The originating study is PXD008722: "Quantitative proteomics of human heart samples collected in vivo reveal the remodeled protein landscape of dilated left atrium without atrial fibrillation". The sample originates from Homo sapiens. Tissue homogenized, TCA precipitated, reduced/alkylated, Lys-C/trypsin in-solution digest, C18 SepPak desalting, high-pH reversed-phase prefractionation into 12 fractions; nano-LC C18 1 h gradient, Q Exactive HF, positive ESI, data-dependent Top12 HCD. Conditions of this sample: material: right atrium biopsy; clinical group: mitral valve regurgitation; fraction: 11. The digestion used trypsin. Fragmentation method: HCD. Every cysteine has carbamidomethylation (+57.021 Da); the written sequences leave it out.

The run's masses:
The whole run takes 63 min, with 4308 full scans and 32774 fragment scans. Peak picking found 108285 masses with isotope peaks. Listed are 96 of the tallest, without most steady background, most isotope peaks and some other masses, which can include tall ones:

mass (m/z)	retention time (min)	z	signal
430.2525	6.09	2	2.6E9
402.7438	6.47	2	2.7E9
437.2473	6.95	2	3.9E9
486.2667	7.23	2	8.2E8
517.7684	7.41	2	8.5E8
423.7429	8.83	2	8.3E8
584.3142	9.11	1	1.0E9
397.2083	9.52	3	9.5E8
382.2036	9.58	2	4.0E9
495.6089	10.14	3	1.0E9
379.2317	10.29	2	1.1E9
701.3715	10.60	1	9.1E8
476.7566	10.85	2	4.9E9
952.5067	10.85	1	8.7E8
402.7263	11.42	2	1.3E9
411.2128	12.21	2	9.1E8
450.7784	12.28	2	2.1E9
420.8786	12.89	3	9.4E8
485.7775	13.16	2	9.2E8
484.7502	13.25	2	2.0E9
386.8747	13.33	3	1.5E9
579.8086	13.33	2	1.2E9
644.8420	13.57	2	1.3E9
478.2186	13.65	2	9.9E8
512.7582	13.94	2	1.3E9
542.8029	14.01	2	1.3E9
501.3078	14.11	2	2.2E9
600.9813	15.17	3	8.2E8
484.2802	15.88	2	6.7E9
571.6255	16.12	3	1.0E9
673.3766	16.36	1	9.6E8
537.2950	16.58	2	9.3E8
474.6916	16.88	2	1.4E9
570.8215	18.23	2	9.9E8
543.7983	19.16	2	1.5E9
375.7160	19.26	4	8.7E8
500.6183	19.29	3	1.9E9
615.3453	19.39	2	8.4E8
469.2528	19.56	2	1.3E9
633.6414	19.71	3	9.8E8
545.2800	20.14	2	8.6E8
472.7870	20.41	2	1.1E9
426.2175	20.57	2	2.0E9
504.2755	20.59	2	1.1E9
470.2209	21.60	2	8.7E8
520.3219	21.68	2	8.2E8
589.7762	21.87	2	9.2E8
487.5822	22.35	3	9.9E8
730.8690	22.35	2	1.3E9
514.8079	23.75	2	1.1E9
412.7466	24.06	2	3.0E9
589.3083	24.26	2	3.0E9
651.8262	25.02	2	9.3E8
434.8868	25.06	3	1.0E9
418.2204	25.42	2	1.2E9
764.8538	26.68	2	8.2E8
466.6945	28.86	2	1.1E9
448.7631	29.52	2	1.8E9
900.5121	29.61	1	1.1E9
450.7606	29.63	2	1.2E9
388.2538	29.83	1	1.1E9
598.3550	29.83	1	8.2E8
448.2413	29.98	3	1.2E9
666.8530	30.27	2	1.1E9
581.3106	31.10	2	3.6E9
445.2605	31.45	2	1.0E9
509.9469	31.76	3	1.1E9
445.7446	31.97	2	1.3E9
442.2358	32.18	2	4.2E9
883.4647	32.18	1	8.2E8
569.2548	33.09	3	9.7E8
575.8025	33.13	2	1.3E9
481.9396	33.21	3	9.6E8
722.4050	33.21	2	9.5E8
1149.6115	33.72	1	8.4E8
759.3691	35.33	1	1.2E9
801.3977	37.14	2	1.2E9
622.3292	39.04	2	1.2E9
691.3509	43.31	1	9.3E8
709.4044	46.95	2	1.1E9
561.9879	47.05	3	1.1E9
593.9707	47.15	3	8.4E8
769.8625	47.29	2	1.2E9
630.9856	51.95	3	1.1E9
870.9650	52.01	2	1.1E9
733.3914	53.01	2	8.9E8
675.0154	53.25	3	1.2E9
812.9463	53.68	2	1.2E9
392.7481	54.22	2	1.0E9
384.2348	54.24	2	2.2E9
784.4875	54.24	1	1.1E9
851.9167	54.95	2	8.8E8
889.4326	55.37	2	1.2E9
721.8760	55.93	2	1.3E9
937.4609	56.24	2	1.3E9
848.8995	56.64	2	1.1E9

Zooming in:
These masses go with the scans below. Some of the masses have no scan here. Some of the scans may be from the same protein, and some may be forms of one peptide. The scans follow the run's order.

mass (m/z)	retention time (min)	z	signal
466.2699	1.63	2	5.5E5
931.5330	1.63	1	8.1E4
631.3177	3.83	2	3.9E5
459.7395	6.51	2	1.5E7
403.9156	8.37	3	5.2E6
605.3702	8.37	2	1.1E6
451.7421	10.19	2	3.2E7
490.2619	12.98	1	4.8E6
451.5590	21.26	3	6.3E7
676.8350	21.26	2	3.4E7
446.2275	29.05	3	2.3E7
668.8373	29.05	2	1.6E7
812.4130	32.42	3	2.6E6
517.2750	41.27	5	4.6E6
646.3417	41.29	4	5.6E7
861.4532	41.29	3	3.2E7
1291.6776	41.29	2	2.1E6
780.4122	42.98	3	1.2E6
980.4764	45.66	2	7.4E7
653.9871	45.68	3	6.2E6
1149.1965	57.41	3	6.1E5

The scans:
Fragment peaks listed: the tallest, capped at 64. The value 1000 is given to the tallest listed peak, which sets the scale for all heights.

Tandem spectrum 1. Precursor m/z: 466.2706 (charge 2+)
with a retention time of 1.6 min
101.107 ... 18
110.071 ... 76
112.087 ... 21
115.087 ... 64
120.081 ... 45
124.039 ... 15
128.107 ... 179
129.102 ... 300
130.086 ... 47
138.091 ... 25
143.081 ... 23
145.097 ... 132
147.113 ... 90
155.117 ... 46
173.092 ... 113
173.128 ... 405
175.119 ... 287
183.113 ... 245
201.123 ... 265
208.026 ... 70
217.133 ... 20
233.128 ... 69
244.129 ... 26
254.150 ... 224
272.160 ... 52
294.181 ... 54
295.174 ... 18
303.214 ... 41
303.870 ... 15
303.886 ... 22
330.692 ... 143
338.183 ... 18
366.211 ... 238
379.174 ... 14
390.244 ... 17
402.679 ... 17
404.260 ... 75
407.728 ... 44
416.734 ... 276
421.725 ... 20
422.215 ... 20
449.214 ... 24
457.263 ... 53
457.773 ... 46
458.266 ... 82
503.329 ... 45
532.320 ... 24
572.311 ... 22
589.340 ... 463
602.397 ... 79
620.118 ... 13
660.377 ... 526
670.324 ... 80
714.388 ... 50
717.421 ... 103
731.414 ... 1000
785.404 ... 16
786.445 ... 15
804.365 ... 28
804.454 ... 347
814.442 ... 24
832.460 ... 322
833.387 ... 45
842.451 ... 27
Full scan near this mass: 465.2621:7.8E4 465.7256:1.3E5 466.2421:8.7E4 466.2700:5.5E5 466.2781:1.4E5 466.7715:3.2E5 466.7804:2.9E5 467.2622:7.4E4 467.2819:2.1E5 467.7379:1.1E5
Ions assigned:
- y1, 175.119
- y2, 303.214
- y3, 404.260
- y4, 532.320
- y5, 589.340
- y5 2+, 295.174
- y6, 660.377
- y6 2+, 330.692
- y7, 731.414
- y7 2+, 366.211
- y8, 832.460
- y8 2+, 416.734
- b2, 201.123
- b3, 272.160
- y5-NH3, 572.311
- y7-NH3, 714.388
- y8-H2O 2+, 407.728
- b2-H2O, 183.113
- b3-H2O, 254.150
- a2, 173.128
- precursor-H2O 2+, 457.263
- int. AA-CO, 115.087
- int. AA, 143.081
- int. TA-CO, 145.097
- int. TA, 173.092
- int. TAA, 244.129
- imm(K), 101.107
- imm(R-NH3), 112.087
Candidate: VTAAGQTKR (prob. 99%)
Protein: Dysferlin (DYSF, O75923)
Looks chimeric with: KSDVISKR (2+), giving y3 390.244, y4 503.329, y5 602.397, y6 717.421, y7 804.454

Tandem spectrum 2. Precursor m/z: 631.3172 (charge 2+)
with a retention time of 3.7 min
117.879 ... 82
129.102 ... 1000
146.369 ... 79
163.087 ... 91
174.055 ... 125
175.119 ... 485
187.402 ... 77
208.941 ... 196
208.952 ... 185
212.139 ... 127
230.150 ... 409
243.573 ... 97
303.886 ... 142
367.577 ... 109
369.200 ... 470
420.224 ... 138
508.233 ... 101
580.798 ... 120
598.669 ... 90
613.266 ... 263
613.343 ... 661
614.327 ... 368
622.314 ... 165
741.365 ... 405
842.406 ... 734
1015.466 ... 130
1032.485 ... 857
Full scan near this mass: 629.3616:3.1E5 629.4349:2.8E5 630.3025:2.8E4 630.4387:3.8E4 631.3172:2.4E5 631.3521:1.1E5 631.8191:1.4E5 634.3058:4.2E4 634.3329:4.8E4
Ions assigned:
- y1, 175.119
- y3, 369.200
- y5, 613.266
- y6, 741.365
- y7, 842.406
- y8, 1032.485
- y9 2+, 580.798
- b2, 230.150
- b3, 420.224
- y8-NH3, 1015.466
- y8-NH3 2+, 508.233
- b2-H2O, 212.139
- precursor-H2O 2+, 622.314
Candidate: TKW[+3.9949]TKEDGHR (prob. 90%)
Protein: Alpha-adducin (ADD1, P35611)

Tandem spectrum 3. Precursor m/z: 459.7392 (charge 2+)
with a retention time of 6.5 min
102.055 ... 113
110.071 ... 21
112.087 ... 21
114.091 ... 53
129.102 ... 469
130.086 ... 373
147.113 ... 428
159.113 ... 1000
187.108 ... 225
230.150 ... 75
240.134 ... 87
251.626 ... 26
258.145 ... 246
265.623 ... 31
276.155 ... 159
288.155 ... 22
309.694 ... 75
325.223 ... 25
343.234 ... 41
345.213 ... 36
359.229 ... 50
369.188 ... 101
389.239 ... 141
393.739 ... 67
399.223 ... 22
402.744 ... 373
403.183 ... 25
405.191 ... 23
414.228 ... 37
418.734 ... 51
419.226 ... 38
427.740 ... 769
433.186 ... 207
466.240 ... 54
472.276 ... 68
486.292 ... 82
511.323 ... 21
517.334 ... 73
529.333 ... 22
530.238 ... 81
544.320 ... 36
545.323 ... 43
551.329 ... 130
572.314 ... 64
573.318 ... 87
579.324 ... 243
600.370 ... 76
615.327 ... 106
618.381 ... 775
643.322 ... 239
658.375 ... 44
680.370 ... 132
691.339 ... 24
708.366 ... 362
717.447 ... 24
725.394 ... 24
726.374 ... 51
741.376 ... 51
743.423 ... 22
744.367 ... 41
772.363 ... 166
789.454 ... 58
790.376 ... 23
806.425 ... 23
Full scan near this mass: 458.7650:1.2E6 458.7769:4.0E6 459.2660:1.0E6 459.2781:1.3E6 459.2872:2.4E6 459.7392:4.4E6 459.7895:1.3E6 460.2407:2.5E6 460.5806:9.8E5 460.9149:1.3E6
Ions assigned:
- y1, 147.113
- y2, 276.155
- y3, 389.239
- y4, 486.292
- b3, 433.186
- b4, 530.238
- b4 2+, 265.623
- b5, 643.322
- b6, 772.363
- y1-H2O, 129.102
- y1-NH3, 130.086
- y2-H2O, 258.145
- b3-CH4SO, 369.188
- b4-CH4SO, 466.240
- b5-CH4SO, 579.324
- b6-CH4SO, 708.366
- a3, 405.191
- a5, 615.327
- a6, 744.367
- precursor-CH4SO 2+, 427.740
- imm(E), 102.055
- imm(R-NH3), 112.087
Candidate: RM[+15.9949]EPLEK (prob. 99%)
Protein: Dysferlin (DYSF, O75923)

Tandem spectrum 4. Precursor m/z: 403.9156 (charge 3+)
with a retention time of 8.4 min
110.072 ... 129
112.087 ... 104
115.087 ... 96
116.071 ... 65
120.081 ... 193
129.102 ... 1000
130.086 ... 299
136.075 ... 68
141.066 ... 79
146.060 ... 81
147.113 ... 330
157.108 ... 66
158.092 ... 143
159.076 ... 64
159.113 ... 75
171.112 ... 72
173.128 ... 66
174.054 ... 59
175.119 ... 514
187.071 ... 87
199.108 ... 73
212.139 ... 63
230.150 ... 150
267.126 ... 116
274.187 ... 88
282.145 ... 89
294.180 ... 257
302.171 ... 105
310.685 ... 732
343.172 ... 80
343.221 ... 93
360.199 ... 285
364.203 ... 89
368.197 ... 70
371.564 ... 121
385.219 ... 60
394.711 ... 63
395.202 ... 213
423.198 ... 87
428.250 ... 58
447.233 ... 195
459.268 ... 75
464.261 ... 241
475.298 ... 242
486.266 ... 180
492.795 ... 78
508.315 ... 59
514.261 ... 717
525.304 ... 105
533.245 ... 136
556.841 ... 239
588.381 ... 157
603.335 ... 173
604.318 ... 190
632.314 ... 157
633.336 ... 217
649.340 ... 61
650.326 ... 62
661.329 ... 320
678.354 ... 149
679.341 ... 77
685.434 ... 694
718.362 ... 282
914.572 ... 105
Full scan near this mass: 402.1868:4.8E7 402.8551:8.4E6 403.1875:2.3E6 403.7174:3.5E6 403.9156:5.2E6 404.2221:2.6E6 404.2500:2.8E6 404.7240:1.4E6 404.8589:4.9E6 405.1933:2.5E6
Ions assigned:
- y1, 147.113
- y4, 475.298
- y5, 588.381
- y6, 685.434
- y6 2+, 343.221
- y8, 914.572
- y9 2+, 508.315
- y10 2+, 556.841
- y10 3+, 371.564
- b5, 525.304
- y1-H2O, 129.102
- y1-NH3, 130.086
- int. PTTK, 428.250
- imm(R-NH3), 112.087
Candidate: PPTTKPLTARK (prob. 99%)
Protein: NADH dehydrogenase [ubiquinone] 1 alpha subcomplex subunit 12 (NDUFA12, Q9UI09)

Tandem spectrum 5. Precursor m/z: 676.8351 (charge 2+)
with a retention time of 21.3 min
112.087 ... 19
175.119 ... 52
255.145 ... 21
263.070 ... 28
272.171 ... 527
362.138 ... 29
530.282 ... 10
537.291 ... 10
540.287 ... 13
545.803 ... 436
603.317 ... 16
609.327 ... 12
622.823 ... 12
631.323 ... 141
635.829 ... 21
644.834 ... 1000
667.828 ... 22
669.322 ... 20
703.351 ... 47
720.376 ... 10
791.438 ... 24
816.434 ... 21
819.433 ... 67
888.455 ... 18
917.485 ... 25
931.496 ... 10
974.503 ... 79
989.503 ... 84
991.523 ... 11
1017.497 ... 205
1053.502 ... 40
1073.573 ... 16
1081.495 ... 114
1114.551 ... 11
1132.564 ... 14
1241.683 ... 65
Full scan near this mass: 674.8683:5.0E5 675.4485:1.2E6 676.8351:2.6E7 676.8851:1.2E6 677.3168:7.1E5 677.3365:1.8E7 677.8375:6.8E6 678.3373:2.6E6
Ions assigned:
- y1, 175.119
- y2, 272.171
- y5, 720.376
- y8, 991.523
- y9 2+, 545.803
- y10 2+, 603.317
- b2, 263.070
- b3, 362.138
- b9, 1081.495
- y2-NH3, 255.145
- y4-NH3, 540.287
- y5-NH3, 703.351
- y6-NH3, 816.434
- y7-NH3, 917.485
- y8-NH3, 974.503
- y9-NH3, 1073.573
- y9-NH3 2+, 537.291
- b8-CH4SO, 888.455
- b9-CH4SO, 1017.497
- b10-CH4SO, 1114.551
- a9, 1053.502
- precursor-CH4SO 2+, 644.834
- precursor-H2O 2+, 667.828
- imm(R-NH3), 112.087
Candidate: M[+15.9949]DVGTIYREPR (prob. 99%)
Protein: Dysferlin (DYSF, O75923)

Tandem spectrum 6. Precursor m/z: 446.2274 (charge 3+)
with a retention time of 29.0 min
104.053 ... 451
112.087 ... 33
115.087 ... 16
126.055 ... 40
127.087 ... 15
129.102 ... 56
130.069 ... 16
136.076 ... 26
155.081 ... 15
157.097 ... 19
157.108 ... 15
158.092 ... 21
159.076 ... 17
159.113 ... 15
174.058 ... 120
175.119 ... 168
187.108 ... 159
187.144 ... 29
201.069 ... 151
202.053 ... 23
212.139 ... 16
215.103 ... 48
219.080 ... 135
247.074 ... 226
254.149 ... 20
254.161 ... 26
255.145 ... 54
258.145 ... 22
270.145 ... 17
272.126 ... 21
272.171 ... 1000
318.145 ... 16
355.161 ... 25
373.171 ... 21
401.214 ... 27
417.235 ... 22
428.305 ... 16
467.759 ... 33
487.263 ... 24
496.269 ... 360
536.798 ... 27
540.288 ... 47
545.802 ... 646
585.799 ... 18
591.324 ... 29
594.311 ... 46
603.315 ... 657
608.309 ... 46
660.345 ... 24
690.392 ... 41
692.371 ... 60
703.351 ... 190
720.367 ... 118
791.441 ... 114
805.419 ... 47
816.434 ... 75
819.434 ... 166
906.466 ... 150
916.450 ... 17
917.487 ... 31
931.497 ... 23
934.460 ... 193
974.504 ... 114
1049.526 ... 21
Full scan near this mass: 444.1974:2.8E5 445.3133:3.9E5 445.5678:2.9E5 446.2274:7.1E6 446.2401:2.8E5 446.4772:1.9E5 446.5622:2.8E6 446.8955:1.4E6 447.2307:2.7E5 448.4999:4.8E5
Against scan 5, the neutral mass is about 16.00 Da lighter. The peaks in common include that scan's y1, y2, y9 2+ and y10 2+. Shifted by that mass: that scan's b2 to 247.074.
Ions assigned:
- y1, 175.119
- y2, 272.171
- y3, 401.214
- y6 2+, 417.235
- y7 2+, 467.759
- y8 2+, 496.269
- y9 2+, 545.802
- y10 2+, 603.315
- b2, 247.074
- y1-H2O, 157.108
- y1-NH3, 158.092
- y2-H2O, 254.161
- y2-NH3, 255.145
- y4-NH3, 540.288
- y5-NH3, 703.351
- y6-NH3, 816.434
- y7-NH3, 917.487
- y8-NH3, 974.504
- y8-H2O 2+, 487.263
- y9-H2O 2+, 536.798
- y10-H2O 2+, 594.311
- a2, 219.080
- a3, 318.145
- int. VG-CO, 129.102
- int. VG, 157.097
- int. GT, 159.076
- int. DV-CO, 187.108
- int. DV, 215.103
- int. VGT, 258.145
- int. DVG, 272.126
- int. DVGT, 373.171
- imm(M), 104.053
- imm(R-NH3), 112.087
- imm(Y), 136.076
Candidate: MDVGTIYREPR (prob. 99%)
Protein: Dysferlin (DYSF, O75923)

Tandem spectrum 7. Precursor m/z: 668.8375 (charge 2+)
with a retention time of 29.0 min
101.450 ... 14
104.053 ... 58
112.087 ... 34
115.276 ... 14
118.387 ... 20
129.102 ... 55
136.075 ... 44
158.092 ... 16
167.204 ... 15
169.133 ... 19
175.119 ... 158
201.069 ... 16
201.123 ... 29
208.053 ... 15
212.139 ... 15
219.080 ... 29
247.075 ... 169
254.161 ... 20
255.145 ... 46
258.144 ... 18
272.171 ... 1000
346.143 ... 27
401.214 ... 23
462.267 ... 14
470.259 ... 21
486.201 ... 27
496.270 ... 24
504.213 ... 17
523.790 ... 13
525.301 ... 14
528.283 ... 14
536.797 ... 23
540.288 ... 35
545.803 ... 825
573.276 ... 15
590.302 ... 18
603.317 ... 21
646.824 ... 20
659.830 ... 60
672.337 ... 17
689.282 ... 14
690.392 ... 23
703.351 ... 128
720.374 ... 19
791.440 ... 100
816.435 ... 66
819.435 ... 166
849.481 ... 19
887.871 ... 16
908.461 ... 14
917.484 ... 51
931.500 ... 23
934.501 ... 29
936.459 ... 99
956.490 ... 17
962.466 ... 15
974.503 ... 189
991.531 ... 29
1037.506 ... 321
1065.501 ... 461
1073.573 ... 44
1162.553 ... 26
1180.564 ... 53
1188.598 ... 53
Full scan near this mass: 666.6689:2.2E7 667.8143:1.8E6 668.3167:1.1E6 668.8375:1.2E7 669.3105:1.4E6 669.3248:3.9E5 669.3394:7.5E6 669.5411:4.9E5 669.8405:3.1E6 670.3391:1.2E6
Same neutral mass as scan 6, in a different charge state and at about the same time. Recurring here: that scan's b2, y1, y2, y3, y8 2+, y9 2+ and y10 2+.
Ions assigned:
- y1, 175.119
- y2, 272.171
- y3, 401.214
- y5, 720.374
- y7, 934.501
- y8, 991.531
- y8 2+, 496.270
- y9 2+, 545.803
- y10 2+, 603.317
- b2, 247.075
- b3, 346.143
- b5, 504.213
- b8, 936.459
- b9, 1065.501
- b10, 1162.553
- y1-NH3, 158.092
- y2-H2O, 254.161
- y2-NH3, 255.145
- y4-NH3, 540.288
- y5-NH3, 703.351
- y6-NH3, 816.435
- y7-NH3, 917.484
- y8-NH3, 974.503
- y9-NH3, 1073.573
- y9-H2O 2+, 536.797
- y10-NH3, 1188.598
- b5-H2O, 486.201
- a2, 219.080
- a8, 908.461
- a9, 1037.506
- precursor-H2O 2+, 659.830
- int. VGT, 258.144
- imm(M), 104.053
- imm(R-NH3), 112.087
- imm(Y), 136.075
Candidate: MDVGTIYREPR (prob. 99%)
Protein: Dysferlin (DYSF, O75923)

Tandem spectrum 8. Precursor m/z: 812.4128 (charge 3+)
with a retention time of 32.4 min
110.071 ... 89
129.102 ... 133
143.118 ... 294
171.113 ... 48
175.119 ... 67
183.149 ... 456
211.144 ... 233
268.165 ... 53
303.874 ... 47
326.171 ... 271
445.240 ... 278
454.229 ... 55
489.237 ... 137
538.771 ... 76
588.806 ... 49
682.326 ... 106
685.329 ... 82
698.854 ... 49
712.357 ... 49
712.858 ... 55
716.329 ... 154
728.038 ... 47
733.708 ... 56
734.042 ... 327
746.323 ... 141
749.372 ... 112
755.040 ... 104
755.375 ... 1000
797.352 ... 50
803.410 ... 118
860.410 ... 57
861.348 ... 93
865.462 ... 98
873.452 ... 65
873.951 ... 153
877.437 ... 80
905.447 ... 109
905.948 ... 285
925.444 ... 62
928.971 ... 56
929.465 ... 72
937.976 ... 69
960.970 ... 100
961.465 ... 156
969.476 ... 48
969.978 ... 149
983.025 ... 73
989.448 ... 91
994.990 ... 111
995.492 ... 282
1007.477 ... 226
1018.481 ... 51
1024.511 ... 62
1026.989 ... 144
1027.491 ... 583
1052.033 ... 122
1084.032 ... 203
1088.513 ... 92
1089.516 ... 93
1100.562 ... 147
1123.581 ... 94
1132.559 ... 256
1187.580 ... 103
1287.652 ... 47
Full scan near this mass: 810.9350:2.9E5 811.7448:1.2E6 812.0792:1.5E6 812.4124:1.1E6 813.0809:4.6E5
Ions assigned:
- y1, 175.119
- y6, 746.323
- y7, 861.348
- y8, 989.448
- y9, 1088.513
- y10, 1187.580
- y12 2+, 712.357
- y16 2+, 905.447
- y17 2+, 969.476
- y18 2+, 1026.989
- y20 3+, 755.040
- b2, 171.113
- b3, 268.165
- y6-CH4SO, 682.326
- y7-CH4SO, 797.352
- y8-CH4SO, 925.444
- y9-CH4SO, 1024.511
- y10-CH4SO, 1123.581
- y16-CH4SO 2+, 873.452
- y17-NH3 2+, 960.970
- y18-CH4SO 2+, 994.990
- y18-NH3 2+, 1018.481
- a2, 143.118
- imm(H), 110.071
- y12 2+ isotope, 712.858
- y20 3+ isotope, 755.375
- y16-CH4SO 2+ isotope, 873.951
- y16 2+ isotope, 905.948
- y17-NH3 2+ isotope, 961.465
- y17 2+ isotope, 969.978
- y18-CH4SO 2+ isotope, 995.492
- y18 2+ isotope, 1027.491
- y9 isotope, 1089.516
Candidate: GIPLDQGSELHVVVKDHETM[+15.9949]GR selected as M+2 (prob. 95%)
Protein: Dysferlin (DYSF, O75923)

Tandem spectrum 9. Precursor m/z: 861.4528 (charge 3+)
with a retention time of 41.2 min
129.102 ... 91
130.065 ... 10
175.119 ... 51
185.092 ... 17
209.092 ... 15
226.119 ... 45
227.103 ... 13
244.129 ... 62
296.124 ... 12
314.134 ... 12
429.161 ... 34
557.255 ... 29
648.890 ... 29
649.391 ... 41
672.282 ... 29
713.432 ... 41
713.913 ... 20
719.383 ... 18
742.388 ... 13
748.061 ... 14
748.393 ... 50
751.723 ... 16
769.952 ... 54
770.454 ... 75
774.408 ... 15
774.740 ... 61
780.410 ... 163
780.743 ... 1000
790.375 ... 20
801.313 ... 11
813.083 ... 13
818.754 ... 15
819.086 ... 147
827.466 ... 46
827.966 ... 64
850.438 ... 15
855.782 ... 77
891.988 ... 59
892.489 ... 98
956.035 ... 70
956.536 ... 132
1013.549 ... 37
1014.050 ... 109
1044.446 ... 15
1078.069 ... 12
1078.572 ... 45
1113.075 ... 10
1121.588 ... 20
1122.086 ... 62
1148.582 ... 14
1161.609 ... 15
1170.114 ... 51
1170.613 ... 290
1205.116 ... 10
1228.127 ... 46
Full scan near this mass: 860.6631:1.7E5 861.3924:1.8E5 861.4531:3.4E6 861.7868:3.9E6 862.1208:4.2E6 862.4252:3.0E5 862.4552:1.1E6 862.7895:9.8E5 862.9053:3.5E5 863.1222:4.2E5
Ions assigned:
- y1, 175.119
- y7, 713.432
- y12 2+, 648.890
- y14 2+, 769.952
- y15 2+, 827.466
- y16 2+, 891.988
- y17 2+, 956.035
- y18 2+, 1013.549
- y19 2+, 1078.069
- y20 2+, 1121.588
- y20 3+, 748.061
- y21 2+, 1170.114
- y21 3+, 780.410
- y22 3+, 818.754
- b2, 244.129
- b5, 557.255
- b6, 672.282
- b9, 1044.446
- y20-NH3 2+, 1113.075
- b2-H2O, 226.119
- b2-NH3, 227.103
- precursor-NH3 3+, 855.782
- int. PSE-H2O, 296.124
- int. PSE, 314.134
- int. DPSE, 429.161
- y12 2+ isotope, 649.391
- y14 2+ isotope, 770.454
- y15 2+ isotope, 827.966
- y16 2+ isotope, 892.489
- y17 2+ isotope, 956.536
Candidate: KDPSEDKEDIESNLLRPTGVALR (prob. 99%)
Protein: Dysferlin (DYSF, O75923)

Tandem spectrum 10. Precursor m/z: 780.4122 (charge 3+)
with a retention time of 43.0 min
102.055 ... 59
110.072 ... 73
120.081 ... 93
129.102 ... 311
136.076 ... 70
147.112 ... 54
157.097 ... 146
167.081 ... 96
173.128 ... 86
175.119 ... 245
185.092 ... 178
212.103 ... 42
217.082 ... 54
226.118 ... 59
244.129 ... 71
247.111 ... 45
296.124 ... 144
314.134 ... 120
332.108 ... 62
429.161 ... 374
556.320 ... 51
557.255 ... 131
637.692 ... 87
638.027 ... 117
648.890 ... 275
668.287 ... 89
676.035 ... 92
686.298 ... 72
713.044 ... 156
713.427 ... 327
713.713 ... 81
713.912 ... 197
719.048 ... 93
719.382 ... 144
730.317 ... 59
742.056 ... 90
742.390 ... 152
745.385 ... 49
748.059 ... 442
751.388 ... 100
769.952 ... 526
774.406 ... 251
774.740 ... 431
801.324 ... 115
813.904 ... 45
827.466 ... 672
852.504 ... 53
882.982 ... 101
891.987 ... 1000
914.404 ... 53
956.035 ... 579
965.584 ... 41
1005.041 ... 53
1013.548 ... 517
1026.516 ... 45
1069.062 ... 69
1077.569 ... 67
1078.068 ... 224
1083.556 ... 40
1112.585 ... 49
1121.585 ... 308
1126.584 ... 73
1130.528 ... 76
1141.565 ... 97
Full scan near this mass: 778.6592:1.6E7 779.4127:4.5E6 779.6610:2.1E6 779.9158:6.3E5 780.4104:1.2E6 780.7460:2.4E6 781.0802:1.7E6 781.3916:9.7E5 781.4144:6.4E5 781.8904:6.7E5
Compared with scan 9, this peptide measures about 243.12 Da lighter. The peaks in common include scan 9's y14 2+, y15 2+, y16 2+, y17 2+, y18 2+, y19 2+, y20 2+ and y20 3+. Shifted by that mass: that scan's b5 to 314.134 (b3 here), b6 to 429.161 (b4 here), b9 to 801.324 (b7 here).
Ions assigned:
- y1, 175.119
- y7, 713.427
- y12 2+, 648.890
- y14 2+, 769.952
- y15 2+, 827.466
- y16 2+, 891.987
- y17 2+, 956.035
- y18 2+, 1013.548
- y18 3+, 676.035
- y19 2+, 1078.068
- y19 3+, 719.048
- y20 2+, 1121.585
- y20 3+, 748.059
- b2, 185.092
- b3, 314.134
- b4, 429.161
- b5, 557.255
- b6, 686.298
- b7, 801.324
- b8, 914.404
- b14 2+, 813.904
- b19 2+, 1026.516
- y8-NH3, 852.504
- y9-NH3, 965.584
- y16-H2O 2+, 882.982
- y18-NH3 2+, 1005.041
- y19-H2O 2+, 1069.062
- y20-H2O 2+, 1112.585
- b2-H2O, 167.081
- b3-H2O, 296.124
- b6-H2O, 668.287
- a2, 157.097
- precursor-H2O 3+, 774.406
- precursor-NH3 3+, 774.740
- int. SE, 217.082
- int. DK, 244.129
- int. SED, 332.108
- imm(E), 102.055
- y19 3+ isotope, 719.382
Candidate: PSEDKEDIESNLLRPTGVALR (prob. 99%)
Protein: Dysferlin (DYSF, O75923)

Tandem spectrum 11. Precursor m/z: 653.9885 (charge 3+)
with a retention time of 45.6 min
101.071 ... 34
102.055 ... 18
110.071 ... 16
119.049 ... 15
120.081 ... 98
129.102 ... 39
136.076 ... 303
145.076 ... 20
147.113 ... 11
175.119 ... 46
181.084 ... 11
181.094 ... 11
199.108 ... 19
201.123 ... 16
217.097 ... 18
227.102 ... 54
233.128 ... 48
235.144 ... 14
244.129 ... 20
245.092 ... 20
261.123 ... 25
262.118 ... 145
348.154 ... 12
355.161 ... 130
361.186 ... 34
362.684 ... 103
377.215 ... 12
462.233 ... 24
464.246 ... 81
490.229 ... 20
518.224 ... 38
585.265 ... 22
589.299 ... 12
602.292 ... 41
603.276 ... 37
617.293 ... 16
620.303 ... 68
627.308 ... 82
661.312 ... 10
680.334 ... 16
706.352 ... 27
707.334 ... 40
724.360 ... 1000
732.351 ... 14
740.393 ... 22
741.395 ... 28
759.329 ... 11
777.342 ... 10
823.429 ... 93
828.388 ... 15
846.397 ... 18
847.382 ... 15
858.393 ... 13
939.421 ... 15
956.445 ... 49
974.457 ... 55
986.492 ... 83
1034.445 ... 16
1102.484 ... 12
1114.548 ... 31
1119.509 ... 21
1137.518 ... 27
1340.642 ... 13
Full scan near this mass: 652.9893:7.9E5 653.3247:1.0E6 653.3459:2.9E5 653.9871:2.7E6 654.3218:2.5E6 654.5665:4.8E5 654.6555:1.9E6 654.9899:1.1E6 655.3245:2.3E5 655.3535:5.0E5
Ions assigned:
- y1, 175.119
- y3, 377.215
- y4, 464.246
- y5, 627.308
- y6, 724.360
- y6 2+, 362.684
- y7, 823.429
- y8, 986.492
- y9, 1114.548
- y11, 1340.642
- b2, 262.118
- b3, 361.186
- b4, 462.233
- b6, 620.303
- b8, 846.397
- b9, 974.457
- b10, 1137.518
- y6-H2O, 706.352
- y6-NH3, 707.334
- b2-NH3, 245.092
- b6-H2O, 602.292
- b6-NH3, 603.276
- b8-H2O, 828.388
- b9-H2O, 956.445
- b10-H2O, 1119.509
- int. TP, 199.108
- int. VT, 201.123
- int. PE, 227.102
- int. PY-CO, 233.128
- int. PY, 261.123
- int. PYS, 348.154
- int. PEQ, 355.161
- int. PEQY, 518.224
- int. PEQYV, 617.293
- imm(Q), 101.071
- imm(E), 102.055
- imm(F), 120.081
- imm(Y), 136.076
Candidate: FNVTGTPEQYVPYSTTR (prob. 99%)
Protein: NADH dehydrogenase [ubiquinone] 1 alpha subcomplex subunit 12 (NDUFA12, Q9UI09)

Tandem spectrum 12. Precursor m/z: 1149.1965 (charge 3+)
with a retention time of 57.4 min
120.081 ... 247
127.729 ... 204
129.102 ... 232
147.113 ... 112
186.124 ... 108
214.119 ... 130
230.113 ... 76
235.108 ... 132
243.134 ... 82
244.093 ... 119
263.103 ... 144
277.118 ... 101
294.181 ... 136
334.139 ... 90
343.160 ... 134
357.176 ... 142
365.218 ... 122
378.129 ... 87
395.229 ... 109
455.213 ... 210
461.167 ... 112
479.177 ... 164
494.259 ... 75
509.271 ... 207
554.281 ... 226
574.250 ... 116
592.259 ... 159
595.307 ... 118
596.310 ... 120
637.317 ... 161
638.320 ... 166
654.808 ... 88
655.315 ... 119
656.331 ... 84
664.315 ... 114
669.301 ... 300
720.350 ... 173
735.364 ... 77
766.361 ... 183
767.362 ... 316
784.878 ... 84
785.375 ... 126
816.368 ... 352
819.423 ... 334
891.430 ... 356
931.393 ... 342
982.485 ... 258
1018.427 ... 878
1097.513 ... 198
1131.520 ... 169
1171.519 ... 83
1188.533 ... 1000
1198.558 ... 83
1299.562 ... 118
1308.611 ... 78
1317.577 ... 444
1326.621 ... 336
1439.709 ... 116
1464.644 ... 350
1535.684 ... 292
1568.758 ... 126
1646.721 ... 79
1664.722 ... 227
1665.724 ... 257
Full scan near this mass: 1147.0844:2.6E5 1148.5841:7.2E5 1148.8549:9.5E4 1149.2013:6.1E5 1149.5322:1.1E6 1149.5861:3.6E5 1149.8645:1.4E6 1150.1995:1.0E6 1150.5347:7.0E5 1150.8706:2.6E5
Ions assigned:
- y1, 147.113
- y2, 294.181
- y3, 395.229
- y4, 509.271
- y5, 669.301
- y6, 816.368
- y7, 931.393
- y8, 1018.427
- y9, 1131.520
- y10, 1188.533
- y11, 1317.577
- y12, 1464.644
- y13, 1535.684
- y14, 1664.722
- b2, 263.103
- b3, 378.129
- b4, 479.177
- b5, 592.259
- b6, 720.350
- b7, 819.423
- b8, 982.485
- b9, 1097.513
- b10, 1198.558
- b11, 1326.621
- b12, 1439.709
- b13, 1568.758
- b13 2+, 784.878
- b15 2+, 891.430
- y1-H2O, 129.102
- y10-NH3, 1171.519
- y11-H2O, 1299.562
- y14-H2O, 1646.721
- b4-H2O, 461.167
- b5-H2O, 574.250
- b11-H2O, 1308.611
- b11-H2O 2+, 654.808
- a2, 235.108
- int. NV-CO, 186.124
- int. NV, 214.119
- int. TQ, 230.113
- int. LE, 243.134
- int. EN, 244.093
- int. FE, 277.118
- int. FEG, 334.139
- int. ENV, 343.160
- int. LEN, 357.176
- imm(F), 120.081
- b11-H2O 2+ isotope, 655.315
- b13 2+ isotope, 785.375
- y14 isotope, 1665.724
Candidate: DFDTLKVYDTQLENVEAFEGLSDFCNTFK (prob. 99%)
Protein: Dysferlin (DYSF, O75923)

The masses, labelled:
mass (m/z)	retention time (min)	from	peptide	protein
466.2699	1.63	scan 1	VTAAGQTKR	DYSF
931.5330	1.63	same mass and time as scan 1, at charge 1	VTAAGQTKR	DYSF
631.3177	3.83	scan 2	TKW[+3.9949]TKEDGHR	ADD1
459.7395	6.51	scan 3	RM[+15.9949]EPLEK	DYSF
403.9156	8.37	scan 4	PPTTKPLTARK	NDUFA12
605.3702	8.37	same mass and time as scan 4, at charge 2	PPTTKPLTARK	NDUFA12
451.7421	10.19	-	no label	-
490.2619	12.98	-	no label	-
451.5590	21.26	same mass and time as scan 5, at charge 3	M[+15.9949]DVGTIYREPR	DYSF
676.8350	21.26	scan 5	M[+15.9949]DVGTIYREPR	DYSF
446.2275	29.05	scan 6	MDVGTIYREPR	DYSF
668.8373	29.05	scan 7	MDVGTIYREPR	DYSF
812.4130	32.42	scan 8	GIPLDQGSELHVVVKDHETM[+15.9949]GR selected as M+2	DYSF
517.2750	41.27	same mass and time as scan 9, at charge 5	KDPSEDKEDIESNLLRPTGVALR	DYSF
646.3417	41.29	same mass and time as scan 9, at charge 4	KDPSEDKEDIESNLLRPTGVALR	DYSF
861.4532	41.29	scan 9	KDPSEDKEDIESNLLRPTGVALR	DYSF
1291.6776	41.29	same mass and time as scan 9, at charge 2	KDPSEDKEDIESNLLRPTGVALR	DYSF
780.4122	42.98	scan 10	PSEDKEDIESNLLRPTGVALR	DYSF
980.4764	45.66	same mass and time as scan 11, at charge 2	FNVTGTPEQYVPYSTTR	NDUFA12
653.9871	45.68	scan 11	FNVTGTPEQYVPYSTTR	NDUFA12
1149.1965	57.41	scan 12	DFDTLKVYDTQLENVEAFEGLSDFCNTFK	DYSF

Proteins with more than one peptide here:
- Scans 1, 3, 5, 6, 7, 8, 9, 10 and 12: 7 peptides of Dysferlin (DYSF, O75923). These scans cover residues 56-77, 243-251, 303-313, 355-377, 1097-1103 and 1498-1526 of its 2080 residues.
- Scans 4 and 11: 2 peptides of NADH dehydrogenase [ubiquinone] 1 alpha subcomplex subunit 12 (NDUFA12, Q9UI09). These scans cover residues 97-107 and 115-131 of its 145 residues.